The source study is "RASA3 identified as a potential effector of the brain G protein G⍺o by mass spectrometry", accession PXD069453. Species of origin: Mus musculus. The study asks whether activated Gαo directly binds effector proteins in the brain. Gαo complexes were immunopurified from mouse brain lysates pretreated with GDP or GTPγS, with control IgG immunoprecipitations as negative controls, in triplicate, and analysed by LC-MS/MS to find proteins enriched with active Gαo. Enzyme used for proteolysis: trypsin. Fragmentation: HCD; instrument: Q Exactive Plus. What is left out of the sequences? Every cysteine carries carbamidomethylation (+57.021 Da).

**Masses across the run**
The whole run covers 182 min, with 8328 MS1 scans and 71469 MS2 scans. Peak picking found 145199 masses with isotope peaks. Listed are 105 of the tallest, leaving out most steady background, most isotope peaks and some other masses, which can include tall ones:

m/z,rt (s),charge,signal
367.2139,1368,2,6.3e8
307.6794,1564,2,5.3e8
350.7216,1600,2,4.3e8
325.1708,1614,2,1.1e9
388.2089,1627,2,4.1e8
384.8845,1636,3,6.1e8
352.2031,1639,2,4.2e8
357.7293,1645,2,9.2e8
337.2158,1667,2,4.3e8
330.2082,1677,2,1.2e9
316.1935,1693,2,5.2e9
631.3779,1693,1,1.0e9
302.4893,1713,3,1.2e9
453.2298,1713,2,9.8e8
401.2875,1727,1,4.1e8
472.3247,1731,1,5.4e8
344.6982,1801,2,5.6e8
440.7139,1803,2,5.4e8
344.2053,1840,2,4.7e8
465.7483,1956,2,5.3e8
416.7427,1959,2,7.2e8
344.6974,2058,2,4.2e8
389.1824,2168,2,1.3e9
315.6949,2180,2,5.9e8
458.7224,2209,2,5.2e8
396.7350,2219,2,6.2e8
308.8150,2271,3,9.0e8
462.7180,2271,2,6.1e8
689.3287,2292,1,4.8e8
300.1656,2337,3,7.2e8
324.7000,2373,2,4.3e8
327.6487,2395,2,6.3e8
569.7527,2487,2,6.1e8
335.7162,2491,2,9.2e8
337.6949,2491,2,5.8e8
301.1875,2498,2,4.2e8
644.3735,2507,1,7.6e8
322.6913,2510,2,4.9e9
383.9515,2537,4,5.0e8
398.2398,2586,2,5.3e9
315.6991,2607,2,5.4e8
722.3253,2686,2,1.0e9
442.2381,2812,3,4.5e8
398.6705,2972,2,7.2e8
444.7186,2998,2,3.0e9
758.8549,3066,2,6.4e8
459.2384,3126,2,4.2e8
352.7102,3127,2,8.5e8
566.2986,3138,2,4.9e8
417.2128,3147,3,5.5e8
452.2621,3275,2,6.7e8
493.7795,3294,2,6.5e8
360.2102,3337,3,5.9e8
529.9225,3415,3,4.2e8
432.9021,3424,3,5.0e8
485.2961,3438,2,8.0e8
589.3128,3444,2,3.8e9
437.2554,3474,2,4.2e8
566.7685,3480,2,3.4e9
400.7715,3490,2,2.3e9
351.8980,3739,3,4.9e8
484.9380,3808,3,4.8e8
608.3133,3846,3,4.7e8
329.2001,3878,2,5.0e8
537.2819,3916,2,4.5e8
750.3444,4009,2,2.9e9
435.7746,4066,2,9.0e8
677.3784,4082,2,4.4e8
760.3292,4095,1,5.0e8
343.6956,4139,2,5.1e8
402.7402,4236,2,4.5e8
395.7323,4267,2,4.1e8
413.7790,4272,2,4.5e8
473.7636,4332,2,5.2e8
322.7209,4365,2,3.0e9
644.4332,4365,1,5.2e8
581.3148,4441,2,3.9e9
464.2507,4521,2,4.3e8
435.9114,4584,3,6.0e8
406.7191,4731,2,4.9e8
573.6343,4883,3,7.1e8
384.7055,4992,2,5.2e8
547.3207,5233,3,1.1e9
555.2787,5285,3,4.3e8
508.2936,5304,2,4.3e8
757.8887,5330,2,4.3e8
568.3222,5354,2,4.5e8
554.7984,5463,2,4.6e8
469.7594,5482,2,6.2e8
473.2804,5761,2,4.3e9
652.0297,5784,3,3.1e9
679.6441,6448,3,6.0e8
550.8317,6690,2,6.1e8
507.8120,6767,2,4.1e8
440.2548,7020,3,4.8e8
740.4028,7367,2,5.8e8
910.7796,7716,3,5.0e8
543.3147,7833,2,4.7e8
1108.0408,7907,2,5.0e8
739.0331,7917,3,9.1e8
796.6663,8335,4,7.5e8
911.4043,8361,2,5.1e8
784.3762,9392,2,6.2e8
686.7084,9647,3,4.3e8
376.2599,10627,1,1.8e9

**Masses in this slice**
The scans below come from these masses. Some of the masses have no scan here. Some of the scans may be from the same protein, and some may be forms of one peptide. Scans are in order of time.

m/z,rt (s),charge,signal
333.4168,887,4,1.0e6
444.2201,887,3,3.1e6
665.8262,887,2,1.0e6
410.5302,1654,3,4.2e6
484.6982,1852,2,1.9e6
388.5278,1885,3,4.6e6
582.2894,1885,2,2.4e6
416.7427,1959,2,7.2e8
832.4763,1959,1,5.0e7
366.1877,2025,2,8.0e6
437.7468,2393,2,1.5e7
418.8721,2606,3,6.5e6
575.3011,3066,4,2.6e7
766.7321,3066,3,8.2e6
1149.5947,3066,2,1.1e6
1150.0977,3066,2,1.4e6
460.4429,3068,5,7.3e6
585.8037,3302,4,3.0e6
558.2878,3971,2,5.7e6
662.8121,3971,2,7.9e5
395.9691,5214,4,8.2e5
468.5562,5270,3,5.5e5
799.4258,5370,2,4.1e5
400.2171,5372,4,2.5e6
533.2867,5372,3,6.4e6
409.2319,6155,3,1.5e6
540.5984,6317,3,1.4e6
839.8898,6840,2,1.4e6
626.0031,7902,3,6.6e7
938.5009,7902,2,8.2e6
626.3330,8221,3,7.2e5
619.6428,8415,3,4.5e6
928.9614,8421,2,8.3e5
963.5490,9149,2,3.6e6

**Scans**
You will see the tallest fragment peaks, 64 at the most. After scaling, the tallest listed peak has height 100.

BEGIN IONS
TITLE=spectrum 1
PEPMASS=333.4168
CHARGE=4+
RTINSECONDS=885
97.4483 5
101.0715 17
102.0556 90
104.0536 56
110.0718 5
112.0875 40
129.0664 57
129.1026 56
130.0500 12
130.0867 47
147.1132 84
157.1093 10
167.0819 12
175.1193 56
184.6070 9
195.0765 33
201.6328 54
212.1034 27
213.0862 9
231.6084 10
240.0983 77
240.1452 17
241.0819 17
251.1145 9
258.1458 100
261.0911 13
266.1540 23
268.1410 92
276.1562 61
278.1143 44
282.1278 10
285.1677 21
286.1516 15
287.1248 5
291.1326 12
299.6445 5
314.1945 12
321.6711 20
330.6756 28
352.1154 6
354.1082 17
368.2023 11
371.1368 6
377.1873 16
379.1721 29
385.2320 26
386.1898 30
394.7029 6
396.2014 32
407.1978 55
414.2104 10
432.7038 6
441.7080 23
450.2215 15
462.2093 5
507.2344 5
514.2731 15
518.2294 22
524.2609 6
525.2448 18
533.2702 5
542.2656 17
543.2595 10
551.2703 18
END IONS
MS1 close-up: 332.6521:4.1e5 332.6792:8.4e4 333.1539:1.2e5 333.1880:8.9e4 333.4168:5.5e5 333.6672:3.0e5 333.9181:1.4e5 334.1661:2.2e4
Fragment assignments: y(1) at 175.1193, y(3)^2 at 201.6328, y(4)^2 at 266.1540, y(5)^2 at 330.6756, y(6)^2 at 394.7029, b(2) at 286.1516, b(3) at 414.2104, y(1)-H2O at 157.1093, y(2)-NH3 at 314.1945, y(3)-NH3 at 385.2320, y(4)-NH3 at 514.2731, y(5)-H2O^2 at 321.6711, y(7)-H2O^2 at 450.2215, b(2)-H2O at 268.1410, b(3)-H2O at 396.2014, b(4)-H2O at 525.2448, a(1) at 102.0556, int RQEQ at 542.2656, immonium Q at 101.0715, immonium R-NH3 at 112.0875
What it could be:
- ERQEQEEARR	confident, 99%

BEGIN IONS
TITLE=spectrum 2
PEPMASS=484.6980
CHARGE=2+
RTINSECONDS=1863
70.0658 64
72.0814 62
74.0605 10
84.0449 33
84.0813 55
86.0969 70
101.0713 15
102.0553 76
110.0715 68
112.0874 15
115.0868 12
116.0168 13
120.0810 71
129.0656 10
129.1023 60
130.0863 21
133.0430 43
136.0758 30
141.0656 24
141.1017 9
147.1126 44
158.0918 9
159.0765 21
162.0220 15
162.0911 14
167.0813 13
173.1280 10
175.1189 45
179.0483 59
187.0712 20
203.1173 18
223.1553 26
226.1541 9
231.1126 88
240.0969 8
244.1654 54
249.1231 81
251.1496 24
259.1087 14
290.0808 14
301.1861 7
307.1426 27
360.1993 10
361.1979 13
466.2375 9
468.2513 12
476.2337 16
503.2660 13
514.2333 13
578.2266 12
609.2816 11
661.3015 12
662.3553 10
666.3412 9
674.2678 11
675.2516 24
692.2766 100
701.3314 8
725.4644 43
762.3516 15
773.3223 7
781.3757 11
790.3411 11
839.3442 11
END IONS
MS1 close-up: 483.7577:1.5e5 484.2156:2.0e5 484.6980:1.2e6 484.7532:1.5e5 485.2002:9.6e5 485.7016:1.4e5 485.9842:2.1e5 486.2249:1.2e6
Fragment assignments: y(1) at 179.0483, y(4) at 578.2266, y(5) at 692.2766, y(6) at 839.3442, b(5) at 661.3015, b(6) at 790.3411, y(2)-H2O at 290.0808, y(5)-H2O at 674.2678, y(5)-NH3 at 675.2516, b(2)-H2O at 259.1087, b(6)-NH3 at 773.3223, a(1) at 102.0553, a(2) at 249.1231, a(6) at 762.3516, int NRNE at 514.2333, immonium E-H2O at 84.0449, immonium R-NH3 at 112.0874, immonium F at 120.0810, immonium C(cam) at 133.0430
What it could be:
- (ac)-SFNRNEC	fairly confident, 90%

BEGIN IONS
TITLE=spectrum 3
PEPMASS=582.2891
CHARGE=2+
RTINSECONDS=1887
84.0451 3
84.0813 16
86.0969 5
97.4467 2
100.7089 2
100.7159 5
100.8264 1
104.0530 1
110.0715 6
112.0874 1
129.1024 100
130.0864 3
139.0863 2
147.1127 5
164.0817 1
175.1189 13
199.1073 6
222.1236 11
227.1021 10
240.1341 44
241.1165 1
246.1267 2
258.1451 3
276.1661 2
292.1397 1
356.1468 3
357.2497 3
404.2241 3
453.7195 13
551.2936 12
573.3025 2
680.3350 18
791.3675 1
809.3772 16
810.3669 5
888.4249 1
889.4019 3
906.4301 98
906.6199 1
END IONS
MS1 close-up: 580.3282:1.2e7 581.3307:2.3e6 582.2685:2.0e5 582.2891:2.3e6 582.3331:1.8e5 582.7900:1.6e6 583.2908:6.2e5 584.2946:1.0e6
Fragment assignments: y(1) at 175.1189, y(2) at 276.1661, y(3) at 404.2241, y(4) at 551.2936, y(5) at 680.3350, y(6) at 809.3772, y(7) at 906.4301, y(7)^2 at 453.7195, b(2) at 258.1451, y(6)-H2O at 791.3675, y(7)-NH3 at 889.4019, b(2)-H2O at 240.1341, b(2)-NH3 at 241.1165, int PE-CO at 199.1073, int PE at 227.1021, int PEE at 356.1468, immonium E-H2O at 84.0451, immonium K-NH3 at 84.0813, immonium R-NH3 at 112.0874
What it could be:
- EKPEEFQTR	confident, 99%

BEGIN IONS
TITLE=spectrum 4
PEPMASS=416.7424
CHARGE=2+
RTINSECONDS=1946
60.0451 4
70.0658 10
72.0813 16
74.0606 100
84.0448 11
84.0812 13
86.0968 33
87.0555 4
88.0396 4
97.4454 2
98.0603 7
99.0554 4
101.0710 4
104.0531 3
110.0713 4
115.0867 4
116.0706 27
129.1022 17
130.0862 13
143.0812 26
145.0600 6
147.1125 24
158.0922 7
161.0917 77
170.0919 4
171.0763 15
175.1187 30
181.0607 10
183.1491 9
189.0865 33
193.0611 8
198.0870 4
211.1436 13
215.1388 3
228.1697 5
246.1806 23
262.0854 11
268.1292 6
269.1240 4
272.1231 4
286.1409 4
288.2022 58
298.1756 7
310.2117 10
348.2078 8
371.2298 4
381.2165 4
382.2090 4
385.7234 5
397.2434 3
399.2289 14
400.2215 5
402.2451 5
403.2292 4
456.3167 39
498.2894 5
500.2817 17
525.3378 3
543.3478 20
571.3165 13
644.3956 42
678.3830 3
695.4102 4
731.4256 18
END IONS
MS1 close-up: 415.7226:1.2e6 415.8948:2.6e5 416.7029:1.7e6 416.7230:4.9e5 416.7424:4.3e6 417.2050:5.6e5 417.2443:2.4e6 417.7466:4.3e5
Fragment assignments: y(1) at 147.1125, y(2) at 246.1806, y(4) at 456.3167, y(5) at 543.3478, y(6) at 644.3956, y(7) at 731.4256, b(2) at 189.0865, y(1)-H2O at 129.1022, y(1)-NH3 at 130.0862, y(2)-H2O at 228.1697, y(5)-H2O at 525.3378, b(2)-H2O at 171.0763, b(3)-H2O at 272.1231, a(1) at 74.0606, a(2) at 161.0917, int PI-CO at 183.1491, int PI at 211.1436, int TSP-H2O at 268.1292, int TSP at 286.1409, int SPI at 298.1756, int PIV at 310.2117, int SPIV at 397.2434, immonium S at 60.0451, immonium P at 70.0658, immonium V at 72.0813, immonium K-NH3 at 84.0812, immonium L/I at 86.0968
What it could be:
- TSTSPIVK	confident, 99%

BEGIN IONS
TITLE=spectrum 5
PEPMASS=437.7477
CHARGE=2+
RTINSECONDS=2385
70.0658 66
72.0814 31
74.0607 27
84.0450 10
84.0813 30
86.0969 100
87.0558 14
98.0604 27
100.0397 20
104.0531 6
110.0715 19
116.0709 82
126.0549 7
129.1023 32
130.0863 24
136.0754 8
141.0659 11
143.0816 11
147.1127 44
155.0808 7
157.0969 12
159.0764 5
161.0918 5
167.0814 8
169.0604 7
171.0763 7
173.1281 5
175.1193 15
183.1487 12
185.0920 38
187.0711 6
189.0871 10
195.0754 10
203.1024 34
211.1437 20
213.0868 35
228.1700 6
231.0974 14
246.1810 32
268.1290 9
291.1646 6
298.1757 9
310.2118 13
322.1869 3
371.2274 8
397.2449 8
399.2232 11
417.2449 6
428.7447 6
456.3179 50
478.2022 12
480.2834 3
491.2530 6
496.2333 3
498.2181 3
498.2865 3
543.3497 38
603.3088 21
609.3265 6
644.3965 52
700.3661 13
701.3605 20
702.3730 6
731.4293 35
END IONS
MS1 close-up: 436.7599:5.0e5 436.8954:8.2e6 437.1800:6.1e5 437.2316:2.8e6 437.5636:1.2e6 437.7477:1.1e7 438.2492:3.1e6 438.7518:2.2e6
Compared with scan 4, this peptide measures about 42.01 Da heavier. The peaks in common include scan 4's y(1), y(2), y(4), y(5), y(6) and y(7). Moved by the same mass: that scan's b(2) to 231.0974.
Fragment assignments: y(1) at 147.1127, y(2) at 246.1810, y(4) at 456.3179, y(5) at 543.3497, y(6) at 644.3965, y(7) at 731.4293, b(2) at 231.0974, y(1)-H2O at 129.1023, y(1)-NH3 at 130.0863, y(2)-H2O at 228.1700, b(2)-H2O at 213.0868, b(5)-H2O at 498.2181, a(1) at 116.0709, a(2) at 203.1024, prec-H2O^2 at 428.7447, int SP-CO at 157.0969, int ST-CO at 161.0918, int SP-H2O at 167.0814, int ST-H2O at 171.0763, int PI-CO at 183.1487, int SP at 185.0920, int ST at 189.0871, int PI at 211.1437, int SPI at 298.1757, int PIV at 310.2118, int SPIV at 397.2449, int TSPI at 399.2232, immonium P at 70.0658, immonium V at 72.0814, immonium T at 74.0607, immonium K-NH3 at 84.0813, immonium L/I at 86.0969
What it could be:
- (ac)-TSTSPIVK	fairly confident, 90%

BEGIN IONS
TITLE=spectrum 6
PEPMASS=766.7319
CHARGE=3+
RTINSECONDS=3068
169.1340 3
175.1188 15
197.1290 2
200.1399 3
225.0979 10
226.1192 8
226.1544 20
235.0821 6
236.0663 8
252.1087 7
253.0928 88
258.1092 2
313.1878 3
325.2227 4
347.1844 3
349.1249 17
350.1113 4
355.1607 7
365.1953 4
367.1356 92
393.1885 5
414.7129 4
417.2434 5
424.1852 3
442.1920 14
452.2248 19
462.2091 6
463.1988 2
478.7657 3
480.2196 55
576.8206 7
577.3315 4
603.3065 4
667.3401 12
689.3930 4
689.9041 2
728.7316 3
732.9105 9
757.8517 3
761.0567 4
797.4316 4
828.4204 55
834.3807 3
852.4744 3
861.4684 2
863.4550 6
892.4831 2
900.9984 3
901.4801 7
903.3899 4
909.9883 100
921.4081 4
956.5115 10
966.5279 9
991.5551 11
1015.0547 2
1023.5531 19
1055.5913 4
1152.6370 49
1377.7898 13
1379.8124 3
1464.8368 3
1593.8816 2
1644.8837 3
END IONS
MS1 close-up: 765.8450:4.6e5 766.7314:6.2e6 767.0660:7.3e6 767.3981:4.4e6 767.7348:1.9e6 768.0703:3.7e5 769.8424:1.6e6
Fragment assignments: y(1) at 175.1188, y(3) at 417.2434, y(5) at 603.3065, y(7) at 828.4204, y(7)^2 at 414.7129, y(8) at 956.5115, y(8)^2 at 478.7657, y(9) at 1055.5913, y(10) at 1152.6370, y(10)^2 at 576.8206, y(12) at 1377.7898, y(12)^2 at 689.3930, y(13) at 1464.8368, y(13)^2 at 732.9105, y(14) at 1593.8816, y(14)^2 at 797.4316, y(15)^2 at 861.4684, y(16)^2 at 909.9883, y(17)^2 at 966.5279, y(18)^2 at 1023.5531, b(2) at 253.0928, b(3) at 367.1356, b(4) at 480.2196, b(7) at 834.3807, b(8) at 921.4081, y(16)-NH3^2 at 901.4801, b(2)-H2O at 235.0821, b(3)-H2O at 349.1249, b(3)-NH3 at 350.1113, b(4)-H2O at 462.2091, b(4)-NH3 at 463.1988, b(8)-H2O at 903.3899, a(2) at 225.0979, a(4) at 452.2248, prec-NH3^3 at 761.0567, int PV-CO at 169.1340, int PV at 197.1290, int PQ at 226.1192, int PK at 226.1544, int HN at 252.1087, int QE at 258.1092, int SPK at 313.1878, int KPV at 325.2227, int PQE at 355.1607, int HNI at 365.1953, int PQES at 442.1920, int PQESPK at 667.3401
What it could be:
- DHNIPQESPKPVKPQGELER	confident, 99%

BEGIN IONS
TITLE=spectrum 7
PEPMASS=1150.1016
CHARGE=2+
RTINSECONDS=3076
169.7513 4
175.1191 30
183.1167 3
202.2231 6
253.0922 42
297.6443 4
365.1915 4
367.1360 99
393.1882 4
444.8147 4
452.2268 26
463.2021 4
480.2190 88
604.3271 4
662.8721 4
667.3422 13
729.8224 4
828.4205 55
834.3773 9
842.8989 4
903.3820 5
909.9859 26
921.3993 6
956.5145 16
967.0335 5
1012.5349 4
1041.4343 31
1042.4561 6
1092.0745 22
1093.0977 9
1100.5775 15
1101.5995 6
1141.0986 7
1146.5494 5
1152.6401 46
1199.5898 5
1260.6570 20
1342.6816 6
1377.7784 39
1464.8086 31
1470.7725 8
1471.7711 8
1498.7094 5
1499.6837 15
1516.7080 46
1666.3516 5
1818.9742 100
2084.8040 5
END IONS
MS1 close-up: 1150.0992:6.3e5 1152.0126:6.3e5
Fragment assignments: y(1) at 175.1191, y(7) at 828.4205, y(8) at 956.5145, y(10) at 1152.6401, y(12) at 1377.7784, y(13) at 1464.8086, y(16) at 1818.9742, y(16)^2 at 909.9859, y(19)^2 at 1092.0745, b(2) at 253.0922, b(3) at 367.1360, b(4) at 480.2190, b(7) at 834.3773, b(8) at 921.3993, b(10) at 1146.5494, b(12) at 1342.6816, b(13) at 1470.7725, b(4)-NH3 at 463.2021, b(8)-H2O at 903.3820, a(4) at 452.2268, prec-NH3^2 at 1141.0986, int HNI at 365.1915, int PQESPK at 667.3422, b(13) M+1 at 1471.7711
What it could be:
- DHNIPQESPKPVKPQGELER with an M+1 precursor	confident, 99%

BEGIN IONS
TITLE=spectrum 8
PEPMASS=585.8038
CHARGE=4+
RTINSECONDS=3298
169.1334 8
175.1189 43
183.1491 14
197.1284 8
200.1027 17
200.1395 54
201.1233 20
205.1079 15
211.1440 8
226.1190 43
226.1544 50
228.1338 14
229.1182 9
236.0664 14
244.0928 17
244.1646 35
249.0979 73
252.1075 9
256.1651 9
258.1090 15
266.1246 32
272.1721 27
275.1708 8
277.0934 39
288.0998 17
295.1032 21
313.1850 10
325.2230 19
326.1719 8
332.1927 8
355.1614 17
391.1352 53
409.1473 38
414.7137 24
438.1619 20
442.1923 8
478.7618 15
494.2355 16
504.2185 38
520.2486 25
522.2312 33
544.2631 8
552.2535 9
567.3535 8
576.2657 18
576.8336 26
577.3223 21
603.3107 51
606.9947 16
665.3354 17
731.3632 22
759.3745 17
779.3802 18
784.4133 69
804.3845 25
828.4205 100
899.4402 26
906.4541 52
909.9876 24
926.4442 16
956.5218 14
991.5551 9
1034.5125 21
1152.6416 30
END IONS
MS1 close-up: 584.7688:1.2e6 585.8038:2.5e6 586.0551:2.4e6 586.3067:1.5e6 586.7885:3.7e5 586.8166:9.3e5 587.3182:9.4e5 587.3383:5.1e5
Fragment assignments: y(1) at 175.1189, y(5) at 603.3107, y(6) at 731.3632, y(7) at 828.4205, y(7)^2 at 414.7137, y(8) at 956.5218, y(8)^2 at 478.7618, y(10) at 1152.6416, y(16)^2 at 909.9876, y(16)^3 at 606.9947, b(2) at 295.1032, b(3) at 409.1473, b(4) at 522.2312, b(2)-H2O at 277.0934, b(3)-H2O at 391.1352, b(4)-H2O at 504.2185, a(4) at 494.2355, int SPK at 313.1850, int KPV at 325.2230, int PQE at 355.1614, int PQES at 442.1923
What it could be:
- (ac)-DHNIPQESPKPVKPQGELER	tentative, 40%

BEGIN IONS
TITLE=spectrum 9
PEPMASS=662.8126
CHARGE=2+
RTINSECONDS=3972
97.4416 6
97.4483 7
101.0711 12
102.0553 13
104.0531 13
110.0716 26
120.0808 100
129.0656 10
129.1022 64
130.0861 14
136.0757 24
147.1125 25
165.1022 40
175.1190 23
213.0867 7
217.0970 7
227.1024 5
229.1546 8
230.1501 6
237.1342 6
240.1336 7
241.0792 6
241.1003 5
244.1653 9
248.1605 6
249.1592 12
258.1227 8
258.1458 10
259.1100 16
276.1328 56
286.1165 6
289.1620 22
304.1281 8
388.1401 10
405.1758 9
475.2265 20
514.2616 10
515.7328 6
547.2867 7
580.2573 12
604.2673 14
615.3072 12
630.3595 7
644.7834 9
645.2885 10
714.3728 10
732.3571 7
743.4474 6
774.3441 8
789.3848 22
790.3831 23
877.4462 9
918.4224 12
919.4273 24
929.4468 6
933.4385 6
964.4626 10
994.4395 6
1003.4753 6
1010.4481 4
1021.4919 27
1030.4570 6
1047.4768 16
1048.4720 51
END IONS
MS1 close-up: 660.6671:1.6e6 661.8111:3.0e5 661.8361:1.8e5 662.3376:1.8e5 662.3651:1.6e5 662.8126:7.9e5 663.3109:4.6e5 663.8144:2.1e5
Fragment assignments: y(1) at 147.1125, y(2) at 248.1605, y(4) at 514.2616, y(5) at 615.3072, y(6) at 714.3728, y(7) at 877.4462, y(8) at 964.4626, y(9) at 1021.4919, b(2) at 304.1281, y(1)-H2O at 129.1022, y(1)-NH3 at 130.0861, y(2)-H2O at 230.1501, y(9)-H2O at 1003.4753, b(2)-H2O at 286.1165, a(1) at 129.0656, a(2) at 276.1328, immonium E at 102.0553, immonium H at 110.0716, immonium F at 120.0808, immonium Y at 136.0757
What it could be:
- (ac)-NFGSYVTHETK	leaning, 80%

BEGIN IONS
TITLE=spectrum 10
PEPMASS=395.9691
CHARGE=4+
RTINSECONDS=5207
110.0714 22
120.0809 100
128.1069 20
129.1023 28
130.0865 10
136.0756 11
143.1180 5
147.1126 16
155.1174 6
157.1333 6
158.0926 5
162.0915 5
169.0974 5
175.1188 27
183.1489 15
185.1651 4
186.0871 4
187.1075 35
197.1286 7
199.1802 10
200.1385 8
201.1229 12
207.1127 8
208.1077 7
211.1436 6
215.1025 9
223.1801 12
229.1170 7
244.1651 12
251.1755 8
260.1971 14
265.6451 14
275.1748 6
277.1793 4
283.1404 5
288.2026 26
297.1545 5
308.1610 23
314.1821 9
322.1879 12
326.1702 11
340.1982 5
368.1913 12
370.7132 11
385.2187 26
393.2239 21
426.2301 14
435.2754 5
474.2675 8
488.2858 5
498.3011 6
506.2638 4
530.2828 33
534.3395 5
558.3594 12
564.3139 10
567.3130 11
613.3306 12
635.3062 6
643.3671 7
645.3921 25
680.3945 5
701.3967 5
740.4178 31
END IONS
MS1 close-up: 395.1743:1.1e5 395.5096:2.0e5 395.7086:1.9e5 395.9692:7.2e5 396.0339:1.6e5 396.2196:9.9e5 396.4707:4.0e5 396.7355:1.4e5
Fragment assignments: y(1) at 175.1188, y(2) at 322.1879, y(3) at 393.2239, y(4) at 530.2828, y(4)^2 at 265.6451, y(5) at 643.3671, y(6) at 740.4178, y(6)^2 at 370.7132, b(3) at 314.1821, b(4) at 385.2187, b(5) at 498.3011, b(6) at 613.3306, y(1)-NH3 at 158.0926, y(7)-H2O^2 at 426.2301, b(3)-NH3 at 297.1545, b(4)-NH3 at 368.1913, int PI-CO at 183.1489, int NA at 186.0871, int DV-CO at 187.1075, int LD-CO at 201.1229, int PI at 211.1436, int DV at 215.1025, int LD at 229.1170, int VEP-H2O at 308.1610, int VEP at 326.1702, immonium H at 110.0714, immonium F at 120.0809
What it could be:
- KNAALDVEPIHAFR	confident, 99%

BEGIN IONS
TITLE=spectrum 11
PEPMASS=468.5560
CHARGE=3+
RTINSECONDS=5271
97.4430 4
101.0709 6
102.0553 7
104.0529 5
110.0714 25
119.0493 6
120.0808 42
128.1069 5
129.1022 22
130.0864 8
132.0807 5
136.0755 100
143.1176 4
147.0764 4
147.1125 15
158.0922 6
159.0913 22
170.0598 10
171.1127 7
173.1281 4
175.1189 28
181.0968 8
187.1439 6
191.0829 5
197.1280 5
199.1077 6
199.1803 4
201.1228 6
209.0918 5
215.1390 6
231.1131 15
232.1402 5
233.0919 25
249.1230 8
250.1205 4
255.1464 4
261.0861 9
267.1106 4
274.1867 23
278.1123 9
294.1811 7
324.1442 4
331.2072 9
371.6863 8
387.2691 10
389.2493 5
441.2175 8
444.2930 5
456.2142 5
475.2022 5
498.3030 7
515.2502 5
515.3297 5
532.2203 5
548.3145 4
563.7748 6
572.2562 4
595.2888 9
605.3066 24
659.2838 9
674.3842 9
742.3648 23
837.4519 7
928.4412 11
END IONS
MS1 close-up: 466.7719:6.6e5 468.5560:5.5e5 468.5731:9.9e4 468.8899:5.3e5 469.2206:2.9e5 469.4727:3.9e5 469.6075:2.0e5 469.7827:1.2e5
Fragment assignments: no assignments
What it could be: unknown

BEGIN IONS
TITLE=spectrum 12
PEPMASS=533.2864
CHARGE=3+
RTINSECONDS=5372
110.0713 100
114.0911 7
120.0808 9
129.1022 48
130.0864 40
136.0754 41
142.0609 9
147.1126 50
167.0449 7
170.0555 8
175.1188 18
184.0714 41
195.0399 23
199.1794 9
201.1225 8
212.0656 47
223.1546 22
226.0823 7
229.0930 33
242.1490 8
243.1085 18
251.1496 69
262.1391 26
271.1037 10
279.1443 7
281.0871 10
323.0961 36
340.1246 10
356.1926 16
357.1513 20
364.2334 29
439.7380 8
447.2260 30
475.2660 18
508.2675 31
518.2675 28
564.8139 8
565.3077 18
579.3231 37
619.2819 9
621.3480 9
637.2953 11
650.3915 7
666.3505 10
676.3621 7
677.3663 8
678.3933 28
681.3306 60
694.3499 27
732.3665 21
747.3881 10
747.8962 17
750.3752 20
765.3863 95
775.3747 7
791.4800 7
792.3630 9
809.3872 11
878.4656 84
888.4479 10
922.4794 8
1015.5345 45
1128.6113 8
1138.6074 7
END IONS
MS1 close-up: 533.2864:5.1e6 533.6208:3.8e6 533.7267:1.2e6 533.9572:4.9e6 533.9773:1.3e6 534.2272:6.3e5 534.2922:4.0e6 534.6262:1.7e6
Fragment assignments: y(1) at 147.1126, y(2) at 262.1391, y(5) at 694.3499, y(6) at 765.3863, y(7) at 878.4656, y(7)^2 at 439.7380, y(8) at 1015.5345, y(8)^2 at 508.2675, y(9) at 1128.6113, y(9)^2 at 564.8139, y(10)^2 at 621.3480, b(2) at 229.0930, b(3) at 357.1513, y(1)-H2O at 129.1022, y(1)-NH3 at 130.0864, b(2)-NH3 at 212.0656, b(3)-NH3 at 340.1246, b(5)-H2O at 565.3077, int LH-CO at 223.1546, int QL at 242.1490, int NQ at 243.1085, int LH at 251.1496, int NQL at 356.1926, int LLH at 364.2334, immonium H at 110.0713, immonium F at 120.0808
What it could be:
- NNQLLHLAFREDK	confident, 99%

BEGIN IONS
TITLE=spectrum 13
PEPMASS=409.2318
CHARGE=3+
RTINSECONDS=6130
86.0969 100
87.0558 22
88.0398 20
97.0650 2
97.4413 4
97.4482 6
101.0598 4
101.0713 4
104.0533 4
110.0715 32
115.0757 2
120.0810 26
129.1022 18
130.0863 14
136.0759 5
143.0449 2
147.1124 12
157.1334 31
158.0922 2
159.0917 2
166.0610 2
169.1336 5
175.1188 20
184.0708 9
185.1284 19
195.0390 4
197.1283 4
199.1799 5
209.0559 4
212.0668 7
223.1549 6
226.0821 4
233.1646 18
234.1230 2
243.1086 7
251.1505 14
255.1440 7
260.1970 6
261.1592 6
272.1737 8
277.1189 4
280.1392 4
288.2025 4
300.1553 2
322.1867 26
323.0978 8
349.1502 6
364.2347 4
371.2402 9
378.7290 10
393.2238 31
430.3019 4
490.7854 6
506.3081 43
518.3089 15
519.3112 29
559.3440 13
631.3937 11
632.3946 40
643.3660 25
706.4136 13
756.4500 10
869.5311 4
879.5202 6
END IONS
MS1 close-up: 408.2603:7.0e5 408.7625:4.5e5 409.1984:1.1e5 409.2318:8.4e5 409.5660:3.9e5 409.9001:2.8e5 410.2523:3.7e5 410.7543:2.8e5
Against scan 12, this peptide measures about 372.16 Da lighter. Moved by the same mass: scan 12's y(5) to 322.1867 (y(2) here), y(6) to 393.2238 (y(3) here), y(7) to 506.3081 (y(4) here), y(8) to 643.3660 (y(5) here), y(9) to 756.4500 (y(6) here).
Fragment assignments: y(1) at 175.1188, y(2) at 322.1867, y(3) at 393.2238, y(4) at 506.3081, y(5) at 643.3660, y(6) at 756.4500, y(6)^2 at 378.7290, y(7) at 869.5311, y(1)-NH3 at 158.0922, y(8)-NH3^2 at 490.7854, b(2)-NH3 at 212.0668, a(1) at 87.0558, int LA-CO at 157.1334, int LA at 185.1284, int LH-CO at 223.1549, int NQ at 243.1086, int LH at 251.1505, int LLH at 364.2347, immonium L/I at 86.0969, immonium Q at 101.0713, immonium H at 110.0715, immonium F at 120.0810
What it could be:
- NNQLLHLAFR	confident, 99%

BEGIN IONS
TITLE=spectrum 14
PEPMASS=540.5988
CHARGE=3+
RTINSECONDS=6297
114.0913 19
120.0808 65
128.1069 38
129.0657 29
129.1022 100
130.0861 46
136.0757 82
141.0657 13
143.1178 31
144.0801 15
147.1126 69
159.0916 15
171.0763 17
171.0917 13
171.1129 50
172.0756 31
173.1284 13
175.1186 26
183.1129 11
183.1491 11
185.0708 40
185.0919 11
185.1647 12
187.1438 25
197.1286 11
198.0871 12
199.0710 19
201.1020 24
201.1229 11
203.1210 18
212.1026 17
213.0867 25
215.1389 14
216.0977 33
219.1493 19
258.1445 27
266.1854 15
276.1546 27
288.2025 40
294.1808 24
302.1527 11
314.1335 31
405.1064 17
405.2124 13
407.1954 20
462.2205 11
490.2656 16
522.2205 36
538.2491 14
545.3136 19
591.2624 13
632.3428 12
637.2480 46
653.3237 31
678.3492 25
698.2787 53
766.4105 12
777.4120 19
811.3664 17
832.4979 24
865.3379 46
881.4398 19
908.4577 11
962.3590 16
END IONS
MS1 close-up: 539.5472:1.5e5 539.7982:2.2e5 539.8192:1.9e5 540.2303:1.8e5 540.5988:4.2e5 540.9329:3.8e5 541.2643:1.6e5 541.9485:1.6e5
Fragment assignments: no assignments
What it could be: no confident match

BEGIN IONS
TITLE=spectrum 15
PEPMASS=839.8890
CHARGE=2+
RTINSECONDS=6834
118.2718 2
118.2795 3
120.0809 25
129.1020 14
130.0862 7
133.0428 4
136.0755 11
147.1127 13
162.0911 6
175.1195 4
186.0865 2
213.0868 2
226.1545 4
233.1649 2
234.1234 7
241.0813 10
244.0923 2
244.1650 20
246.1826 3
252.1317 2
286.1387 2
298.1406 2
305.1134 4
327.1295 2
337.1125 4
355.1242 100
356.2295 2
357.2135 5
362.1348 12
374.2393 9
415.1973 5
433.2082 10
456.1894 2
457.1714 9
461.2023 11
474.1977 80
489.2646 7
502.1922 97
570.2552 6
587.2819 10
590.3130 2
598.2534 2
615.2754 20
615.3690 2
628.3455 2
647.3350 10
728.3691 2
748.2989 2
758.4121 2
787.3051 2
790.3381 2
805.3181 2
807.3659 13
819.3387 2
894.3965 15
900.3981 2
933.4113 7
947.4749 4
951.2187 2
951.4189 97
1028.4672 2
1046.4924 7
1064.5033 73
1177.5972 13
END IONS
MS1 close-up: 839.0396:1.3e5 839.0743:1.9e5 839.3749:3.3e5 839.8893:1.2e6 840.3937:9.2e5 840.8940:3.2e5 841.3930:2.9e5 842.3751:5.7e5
Fragment assignments: y(1) at 147.1127, y(2) at 246.1826, y(3) at 374.2393, y(4) at 489.2646, y(5) at 590.3130, y(6) at 647.3350, y(7) at 807.3659, y(8) at 894.3965, y(9) at 951.4189, y(10) at 1064.5033, y(11) at 1177.5972, b(2) at 241.0813, b(3) at 355.1242, b(4) at 502.1922, b(5) at 615.2754, y(1)-H2O at 129.1020, y(1)-NH3 at 130.0862, y(3)-H2O at 356.2295, y(3)-NH3 at 357.2135, y(7)-NH3 at 790.3381, y(9)-H2O at 933.4113, y(10)-H2O at 1046.4924, b(3)-H2O at 337.1125, b(5)-NH3 at 598.2534, a(2) at 213.0868, a(3) at 327.1295, a(4) at 474.1977, a(5) at 587.2819, int EN at 244.0923, immonium F at 120.0809, immonium C(cam) at 133.0428
What it could be:
- (pyro)-QENFILGSCGTDQVK	confident, 99%

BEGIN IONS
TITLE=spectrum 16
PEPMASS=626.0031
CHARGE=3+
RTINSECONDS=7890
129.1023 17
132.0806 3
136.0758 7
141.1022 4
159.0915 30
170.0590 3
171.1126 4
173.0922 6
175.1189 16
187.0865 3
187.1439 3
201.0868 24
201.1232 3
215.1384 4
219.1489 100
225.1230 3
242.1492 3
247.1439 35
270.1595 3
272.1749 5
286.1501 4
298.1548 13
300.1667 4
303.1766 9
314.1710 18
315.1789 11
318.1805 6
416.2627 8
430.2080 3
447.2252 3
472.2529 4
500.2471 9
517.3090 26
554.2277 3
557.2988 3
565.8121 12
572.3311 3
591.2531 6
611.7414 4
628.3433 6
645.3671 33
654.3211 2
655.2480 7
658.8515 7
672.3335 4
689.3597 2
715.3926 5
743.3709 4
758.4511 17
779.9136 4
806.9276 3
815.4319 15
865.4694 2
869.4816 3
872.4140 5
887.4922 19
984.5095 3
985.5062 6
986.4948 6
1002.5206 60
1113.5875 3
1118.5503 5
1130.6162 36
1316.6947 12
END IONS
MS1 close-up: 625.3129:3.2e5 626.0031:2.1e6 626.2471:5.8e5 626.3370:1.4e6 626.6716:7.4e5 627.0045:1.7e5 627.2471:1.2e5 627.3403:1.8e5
Fragment assignments: y(1) at 175.1189, y(2) at 303.1766, y(3) at 416.2627, y(4) at 517.3090, y(5) at 645.3671, y(6) at 758.4511, y(7) at 887.4922, y(8) at 1002.5206, y(9) at 1130.6162, y(9)^2 at 565.8121, y(10) at 1316.6947, y(10)^2 at 658.8515, y(11)^2 at 715.3926, y(12)^2 at 779.9136, y(13)^2 at 815.4319, b(2) at 247.1439, b(3) at 318.1805, b(4) at 447.2252, b(9) at 1118.5503, y(2)-NH3 at 286.1501, y(5)-NH3 at 628.3433, y(7)-H2O at 869.4816, y(8)-H2O at 984.5095, y(9)-NH3 at 1113.5875, y(9)-NH3^2 at 557.2988, b(3)-H2O at 300.1667, a(2) at 219.1489, int VA at 171.1126, int AE-CO at 173.0922, int TI-CO at 187.1439, int AE at 201.0868, int TI at 215.1384, int IQ at 242.1492, int AEL at 314.1710, int WK at 315.1789, int WKD at 430.2080, int AELW at 500.2471, immonium W at 159.0915
What it could be:
- FVAELWKDEIQTIQR	confident, 99%

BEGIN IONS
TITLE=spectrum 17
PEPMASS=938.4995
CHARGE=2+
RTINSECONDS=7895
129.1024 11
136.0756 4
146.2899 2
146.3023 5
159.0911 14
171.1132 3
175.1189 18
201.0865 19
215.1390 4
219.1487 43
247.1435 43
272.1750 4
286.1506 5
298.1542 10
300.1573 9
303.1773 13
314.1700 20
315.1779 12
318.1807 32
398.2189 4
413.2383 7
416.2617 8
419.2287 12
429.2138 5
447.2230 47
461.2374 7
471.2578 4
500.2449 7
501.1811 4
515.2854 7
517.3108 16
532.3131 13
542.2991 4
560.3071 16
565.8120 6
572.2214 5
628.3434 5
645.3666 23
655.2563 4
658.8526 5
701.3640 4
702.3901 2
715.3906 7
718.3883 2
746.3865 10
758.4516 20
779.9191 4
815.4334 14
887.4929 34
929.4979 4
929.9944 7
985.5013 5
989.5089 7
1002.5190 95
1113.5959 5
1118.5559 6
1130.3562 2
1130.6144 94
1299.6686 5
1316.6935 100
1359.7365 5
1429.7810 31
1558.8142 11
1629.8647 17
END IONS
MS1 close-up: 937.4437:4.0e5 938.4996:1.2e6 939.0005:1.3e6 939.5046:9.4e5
Same neutral mass as scan 16, in a different charge state and at about the same time. The peaks in common include that scan's y(8), y(9), y(9)^2, y(10), y(10)^2, y(11)^2, y(12)^2 and y(13)^2.
Fragment assignments: y(1) at 175.1189, y(2) at 303.1773, y(3) at 416.2617, y(4) at 517.3108, y(5) at 645.3666, y(6) at 758.4516, y(7) at 887.4929, y(8) at 1002.5190, y(9) at 1130.6144, y(9)^2 at 565.8120, y(10) at 1316.6935, y(10)^2 at 658.8526, y(11) at 1429.7810, y(11)^2 at 715.3906, y(12) at 1558.8142, y(12)^2 at 779.9191, y(13) at 1629.8647, y(13)^2 at 815.4334, b(2) at 247.1435, b(3) at 318.1807, b(4) at 447.2230, b(5) at 560.3071, b(6) at 746.3865, b(8) at 989.5089, b(9) at 1118.5559, y(2)-NH3 at 286.1506, y(5)-NH3 at 628.3434, y(8)-NH3 at 985.5013, y(9)-NH3 at 1113.5959, y(10)-NH3 at 1299.6686, b(4)-H2O at 429.2138, b(5)-H2O at 542.2991, a(2) at 219.1487, a(4) at 419.2287, a(5) at 532.3131, a(6) at 718.3883, prec-H2O^2 at 929.4979, prec-NH3^2 at 929.9944, int VA at 171.1132, int AE at 201.0865, int TI at 215.1390, int VAE at 300.1573, int AEL at 314.1700, int VAEL at 413.2383, int QTIQ at 471.2578, immonium W at 159.0911
What it could be:
- FVAELWKDEIQTIQR	confident, 99%

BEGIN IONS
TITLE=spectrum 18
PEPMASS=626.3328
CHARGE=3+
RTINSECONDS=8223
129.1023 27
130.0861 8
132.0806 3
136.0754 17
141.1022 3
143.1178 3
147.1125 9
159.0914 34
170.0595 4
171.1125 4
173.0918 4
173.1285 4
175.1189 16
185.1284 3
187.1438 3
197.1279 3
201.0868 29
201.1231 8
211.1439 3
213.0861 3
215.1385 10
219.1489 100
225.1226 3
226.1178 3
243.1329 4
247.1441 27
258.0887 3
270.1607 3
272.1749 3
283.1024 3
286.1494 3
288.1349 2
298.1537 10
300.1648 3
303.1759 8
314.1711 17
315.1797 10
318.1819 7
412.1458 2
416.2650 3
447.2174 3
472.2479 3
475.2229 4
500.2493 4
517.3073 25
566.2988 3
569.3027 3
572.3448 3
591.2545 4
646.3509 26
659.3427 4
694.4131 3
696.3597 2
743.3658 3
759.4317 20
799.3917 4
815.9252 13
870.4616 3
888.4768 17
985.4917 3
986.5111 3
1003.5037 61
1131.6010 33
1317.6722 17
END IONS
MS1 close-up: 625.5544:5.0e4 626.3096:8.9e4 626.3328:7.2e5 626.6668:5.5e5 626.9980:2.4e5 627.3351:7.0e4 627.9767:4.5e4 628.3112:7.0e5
Compared with scan 16, the neutral mass is about 0.99 Da heavier. Shared peaks include that scan's b(2), b(3), b(4), y(1), y(2), y(3) and y(4). Moved by the same mass: that scan's y(5) to 646.3509, y(6) to 759.4317, y(7) to 888.4768, y(8) to 1003.5037, y(9) to 1131.6010.
Fragment assignments: y(1) at 175.1189, y(2) at 303.1759, y(3) at 416.2650, y(4) at 517.3073, y(5) at 646.3509, y(6) at 759.4317, y(7) at 888.4768, y(8) at 1003.5037, y(9) at 1131.6010, y(9)^2 at 566.2988, y(10) at 1317.6722, y(10)^2 at 659.3427, y(13)^2 at 815.9252, b(2) at 247.1441, b(3) at 318.1819, b(4) at 447.2174, y(2)-NH3 at 286.1494, y(7)-H2O at 870.4616, y(8)-H2O at 985.4917, a(2) at 219.1489, int VA-CO at 143.1178, int VA at 171.1125, int AE-CO at 173.0918, int TI-CO at 187.1438, int TI-H2O at 197.1279, int AE at 201.0868, int TI at 215.1385, int EL-H2O at 225.1226, int EL at 243.1329, int AEL at 314.1711, int WK at 315.1797, int AELW at 500.2493, immonium W at 159.0914
What it could be:
- FVAELWKDEIQ(deam)TIQR	confident, 99%

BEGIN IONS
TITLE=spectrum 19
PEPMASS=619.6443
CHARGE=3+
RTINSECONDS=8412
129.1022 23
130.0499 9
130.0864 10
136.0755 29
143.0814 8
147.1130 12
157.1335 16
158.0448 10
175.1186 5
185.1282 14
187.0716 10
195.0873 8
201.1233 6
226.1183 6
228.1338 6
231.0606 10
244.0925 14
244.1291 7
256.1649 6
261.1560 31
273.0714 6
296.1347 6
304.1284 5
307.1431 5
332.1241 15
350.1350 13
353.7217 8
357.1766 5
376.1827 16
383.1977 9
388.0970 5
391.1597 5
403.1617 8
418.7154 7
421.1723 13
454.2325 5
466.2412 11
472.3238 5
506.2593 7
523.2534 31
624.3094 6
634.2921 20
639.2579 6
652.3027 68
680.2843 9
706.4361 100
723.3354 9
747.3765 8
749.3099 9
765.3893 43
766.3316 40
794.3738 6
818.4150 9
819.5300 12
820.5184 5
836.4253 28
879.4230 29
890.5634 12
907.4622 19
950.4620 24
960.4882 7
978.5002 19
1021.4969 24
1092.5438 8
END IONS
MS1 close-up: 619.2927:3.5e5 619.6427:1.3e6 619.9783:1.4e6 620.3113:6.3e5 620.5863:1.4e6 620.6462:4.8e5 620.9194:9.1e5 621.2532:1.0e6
Fragment assignments: y(1) at 147.1130, y(2) at 261.1560, y(3) at 376.1827, y(6) at 766.3316, y(7) at 879.4230, y(8) at 950.4620, y(9) at 1021.4969, y(10) at 1092.5438, b(2) at 195.0873, b(3) at 296.1347, b(5) at 466.2412, b(7) at 652.3027, b(8) at 765.3893, b(8)^2 at 383.1977, b(9) at 836.4253, b(9)^2 at 418.7154, b(10) at 907.4622, b(10)^2 at 454.2325, b(11) at 978.5002, y(1)-H2O at 129.1022, y(1)-NH3 at 130.0864, y(2)-NH3 at 244.1291, y(6)-NH3 at 749.3099, b(7)-H2O at 634.2921, b(8)-H2O at 747.3765, b(9)-H2O at 818.4150, b(11)-H2O at 960.4882, a(7) at 624.3094, int AA at 143.0814, int LA-CO at 157.1335, int LA at 185.1282, int GE at 187.0716, int LN at 228.1338, int NE at 244.0925, int LAA at 256.1649, int LNE at 357.1766, int NEF at 391.1597
What it could be:
- GHTGIGELAAALNEFDNK	confident, 98%

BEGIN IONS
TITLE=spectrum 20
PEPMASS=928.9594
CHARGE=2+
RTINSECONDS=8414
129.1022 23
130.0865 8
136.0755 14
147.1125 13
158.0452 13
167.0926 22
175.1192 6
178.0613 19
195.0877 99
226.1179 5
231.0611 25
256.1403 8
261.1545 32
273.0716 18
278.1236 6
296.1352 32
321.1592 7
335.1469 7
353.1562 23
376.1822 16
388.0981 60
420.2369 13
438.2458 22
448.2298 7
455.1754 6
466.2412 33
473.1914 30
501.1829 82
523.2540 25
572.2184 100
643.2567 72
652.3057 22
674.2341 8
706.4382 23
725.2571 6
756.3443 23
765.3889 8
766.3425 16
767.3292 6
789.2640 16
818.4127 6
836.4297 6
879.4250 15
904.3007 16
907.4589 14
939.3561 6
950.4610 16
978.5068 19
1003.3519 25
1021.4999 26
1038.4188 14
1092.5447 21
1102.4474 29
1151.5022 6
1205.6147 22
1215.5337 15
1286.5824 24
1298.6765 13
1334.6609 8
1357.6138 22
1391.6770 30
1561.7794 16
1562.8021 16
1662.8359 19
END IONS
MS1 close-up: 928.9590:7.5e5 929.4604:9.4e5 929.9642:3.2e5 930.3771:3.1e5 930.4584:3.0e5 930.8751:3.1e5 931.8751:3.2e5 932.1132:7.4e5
The same neutral mass as scan 19, in a different charge state and at about the same time. Recurring here: scan 19's y(1), y(2), y(3), y(6), y(7), y(8), y(9) and y(10).
Fragment assignments: y(1) at 147.1125, y(2) at 261.1545, y(3) at 376.1822, y(6) at 766.3425, y(7) at 879.4250, y(8) at 950.4610, y(9) at 1021.4999, y(10) at 1092.5447, y(13) at 1391.6770, y(15) at 1561.7794, y(16) at 1662.8359, b(2) at 195.0877, b(3) at 296.1352, b(4) at 353.1562, b(5) at 466.2412, b(6) at 523.2540, b(7) at 652.3057, b(8) at 765.3889, b(9) at 836.4297, b(10) at 907.4589, b(11) at 978.5068, b(13) at 1205.6147, b(14) at 1334.6609, y(1)-H2O at 129.1022, y(1)-NH3 at 130.0865, b(3)-H2O at 278.1236, b(4)-H2O at 335.1469, b(5)-H2O at 448.2298, b(9)-H2O at 818.4127, a(2) at 167.0926, a(5) at 438.2458
What it could be:
- GHTGIGELAAALNEFDNK	confident, 99%

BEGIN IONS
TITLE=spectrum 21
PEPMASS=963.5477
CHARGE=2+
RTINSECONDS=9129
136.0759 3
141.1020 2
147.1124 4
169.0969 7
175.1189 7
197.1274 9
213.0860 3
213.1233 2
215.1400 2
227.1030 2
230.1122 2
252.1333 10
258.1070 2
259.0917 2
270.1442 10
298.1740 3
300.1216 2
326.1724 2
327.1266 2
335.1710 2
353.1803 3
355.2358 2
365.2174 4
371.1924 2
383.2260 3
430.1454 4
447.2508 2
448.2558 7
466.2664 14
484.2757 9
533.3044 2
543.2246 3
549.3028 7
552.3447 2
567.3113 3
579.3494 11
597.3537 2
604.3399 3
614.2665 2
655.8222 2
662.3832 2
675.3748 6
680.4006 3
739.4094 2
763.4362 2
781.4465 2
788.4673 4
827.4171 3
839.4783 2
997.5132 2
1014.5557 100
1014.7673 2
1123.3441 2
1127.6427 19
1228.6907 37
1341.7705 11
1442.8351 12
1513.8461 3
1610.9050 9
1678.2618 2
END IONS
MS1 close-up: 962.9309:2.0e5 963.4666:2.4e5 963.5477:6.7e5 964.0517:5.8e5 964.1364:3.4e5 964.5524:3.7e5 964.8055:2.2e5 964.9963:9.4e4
Fragment assignments: y(1) at 175.1189, y(5) at 533.3044, y(6) at 604.3399, y(7) at 675.3748, y(8) at 788.4673, y(10) at 1014.5557, y(11) at 1127.6427, y(12) at 1228.6907, y(13) at 1341.7705, y(14) at 1442.8351, y(15) at 1513.8461, y(16) at 1610.9050, b(2) at 215.1400, b(5) at 484.2757, y(13)-H2O^2 at 662.3832, b(2)-H2O at 197.1274, b(3)-H2O at 298.1740, b(5)-H2O at 466.2664, b(6)-H2O at 567.3113, b(7)-H2O at 680.4006, b(8)-H2O at 781.4465, int PA-CO at 141.1020, int PA at 169.0969, int PE at 227.1030, int AAS at 230.1122, int TPA-H2O at 252.1333, int TPA at 270.1442, int TTPA at 371.1924, int PATL at 383.2260
What it could be:
- LTTPATLTLPEIAASGLTR	confident, 99%

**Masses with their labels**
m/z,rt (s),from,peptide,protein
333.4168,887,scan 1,ERQEQEEARR,Cttn
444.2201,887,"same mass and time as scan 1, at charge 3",ERQEQEEARR,Cttn
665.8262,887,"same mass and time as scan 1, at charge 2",ERQEQEEARR,Cttn
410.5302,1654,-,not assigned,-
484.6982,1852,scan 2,(ac)-SFNRNEC,Igkc
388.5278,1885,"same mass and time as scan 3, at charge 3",EKPEEFQTR,Ctnna2
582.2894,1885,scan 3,EKPEEFQTR,Ctnna2
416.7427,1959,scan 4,TSTSPIVK,Igkc
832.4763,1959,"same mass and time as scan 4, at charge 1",TSTSPIVK,Igkc
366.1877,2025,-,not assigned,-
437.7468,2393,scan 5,(ac)-TSTSPIVK,Igkc
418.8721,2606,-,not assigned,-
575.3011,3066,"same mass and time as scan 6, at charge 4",DHNIPQESPKPVKPQGELER,Myh10
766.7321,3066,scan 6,DHNIPQESPKPVKPQGELER,Myh10
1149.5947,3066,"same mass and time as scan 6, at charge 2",DHNIPQESPKPVKPQGELER,Myh10
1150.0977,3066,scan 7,DHNIPQESPKPVKPQGELER with an M+1 precursor,Myh10
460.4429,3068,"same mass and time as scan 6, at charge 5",DHNIPQESPKPVKPQGELER,Myh10
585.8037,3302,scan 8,(ac)-DHNIPQESPKPVKPQGELER (only a guess),"Myh10, if the peptide is right"
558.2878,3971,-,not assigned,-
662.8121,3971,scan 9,(ac)-NFGSYVTHETK (uncertain),"Dynll2 (or a close relative), if the peptide is right"
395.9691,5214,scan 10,KNAALDVEPIHAFR,Strn4
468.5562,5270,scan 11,not assigned,-
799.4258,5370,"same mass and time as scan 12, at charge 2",NNQLLHLAFREDK,Rogdi
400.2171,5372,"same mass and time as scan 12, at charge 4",NNQLLHLAFREDK,Rogdi
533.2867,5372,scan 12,NNQLLHLAFREDK,Rogdi
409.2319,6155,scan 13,NNQLLHLAFR,Rogdi
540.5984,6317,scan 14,not assigned,-
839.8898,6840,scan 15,(pyro)-QENFILGSCGTDQVK,Rogdi
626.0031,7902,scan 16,FVAELWKDEIQTIQR,Myh10
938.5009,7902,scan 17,FVAELWKDEIQTIQR,Myh10
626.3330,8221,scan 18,FVAELWKDEIQ(deam)TIQR,Myh10
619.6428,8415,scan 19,GHTGIGELAAALNEFDNK,Ctnna2
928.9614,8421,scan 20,GHTGIGELAAALNEFDNK,Ctnna2
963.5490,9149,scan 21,LTTPATLTLPEIAASGLTR,Rogdi

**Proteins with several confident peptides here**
- Scans 2, 4 and 5: 2 peptides of Immunoglobulin kappa constant (Igkc, P01837). These scans cover residues 93-107 of its 107 residues.
- Scans 3, 19 and 20: 2 peptides of Catenin alpha-2 (Ctnna2, Q61301). These scans cover residues 269-286 and 920-928 of its 953 residues.
- Scans 6, 7, 16, 17 and 18: 2 peptides of Myosin-10 (Myh10, Q5SV64). These scans cover residues 207-226 and 624-638 of its 2007 residues. Scan 8 may belong here too.
- Scans 12, 13, 15 and 21: 4 peptides of Protein rogdi homolog (Rogdi, Q3TDK6). These scans cover residues 58-72, 94-106 and 160-178 of its 287 residues.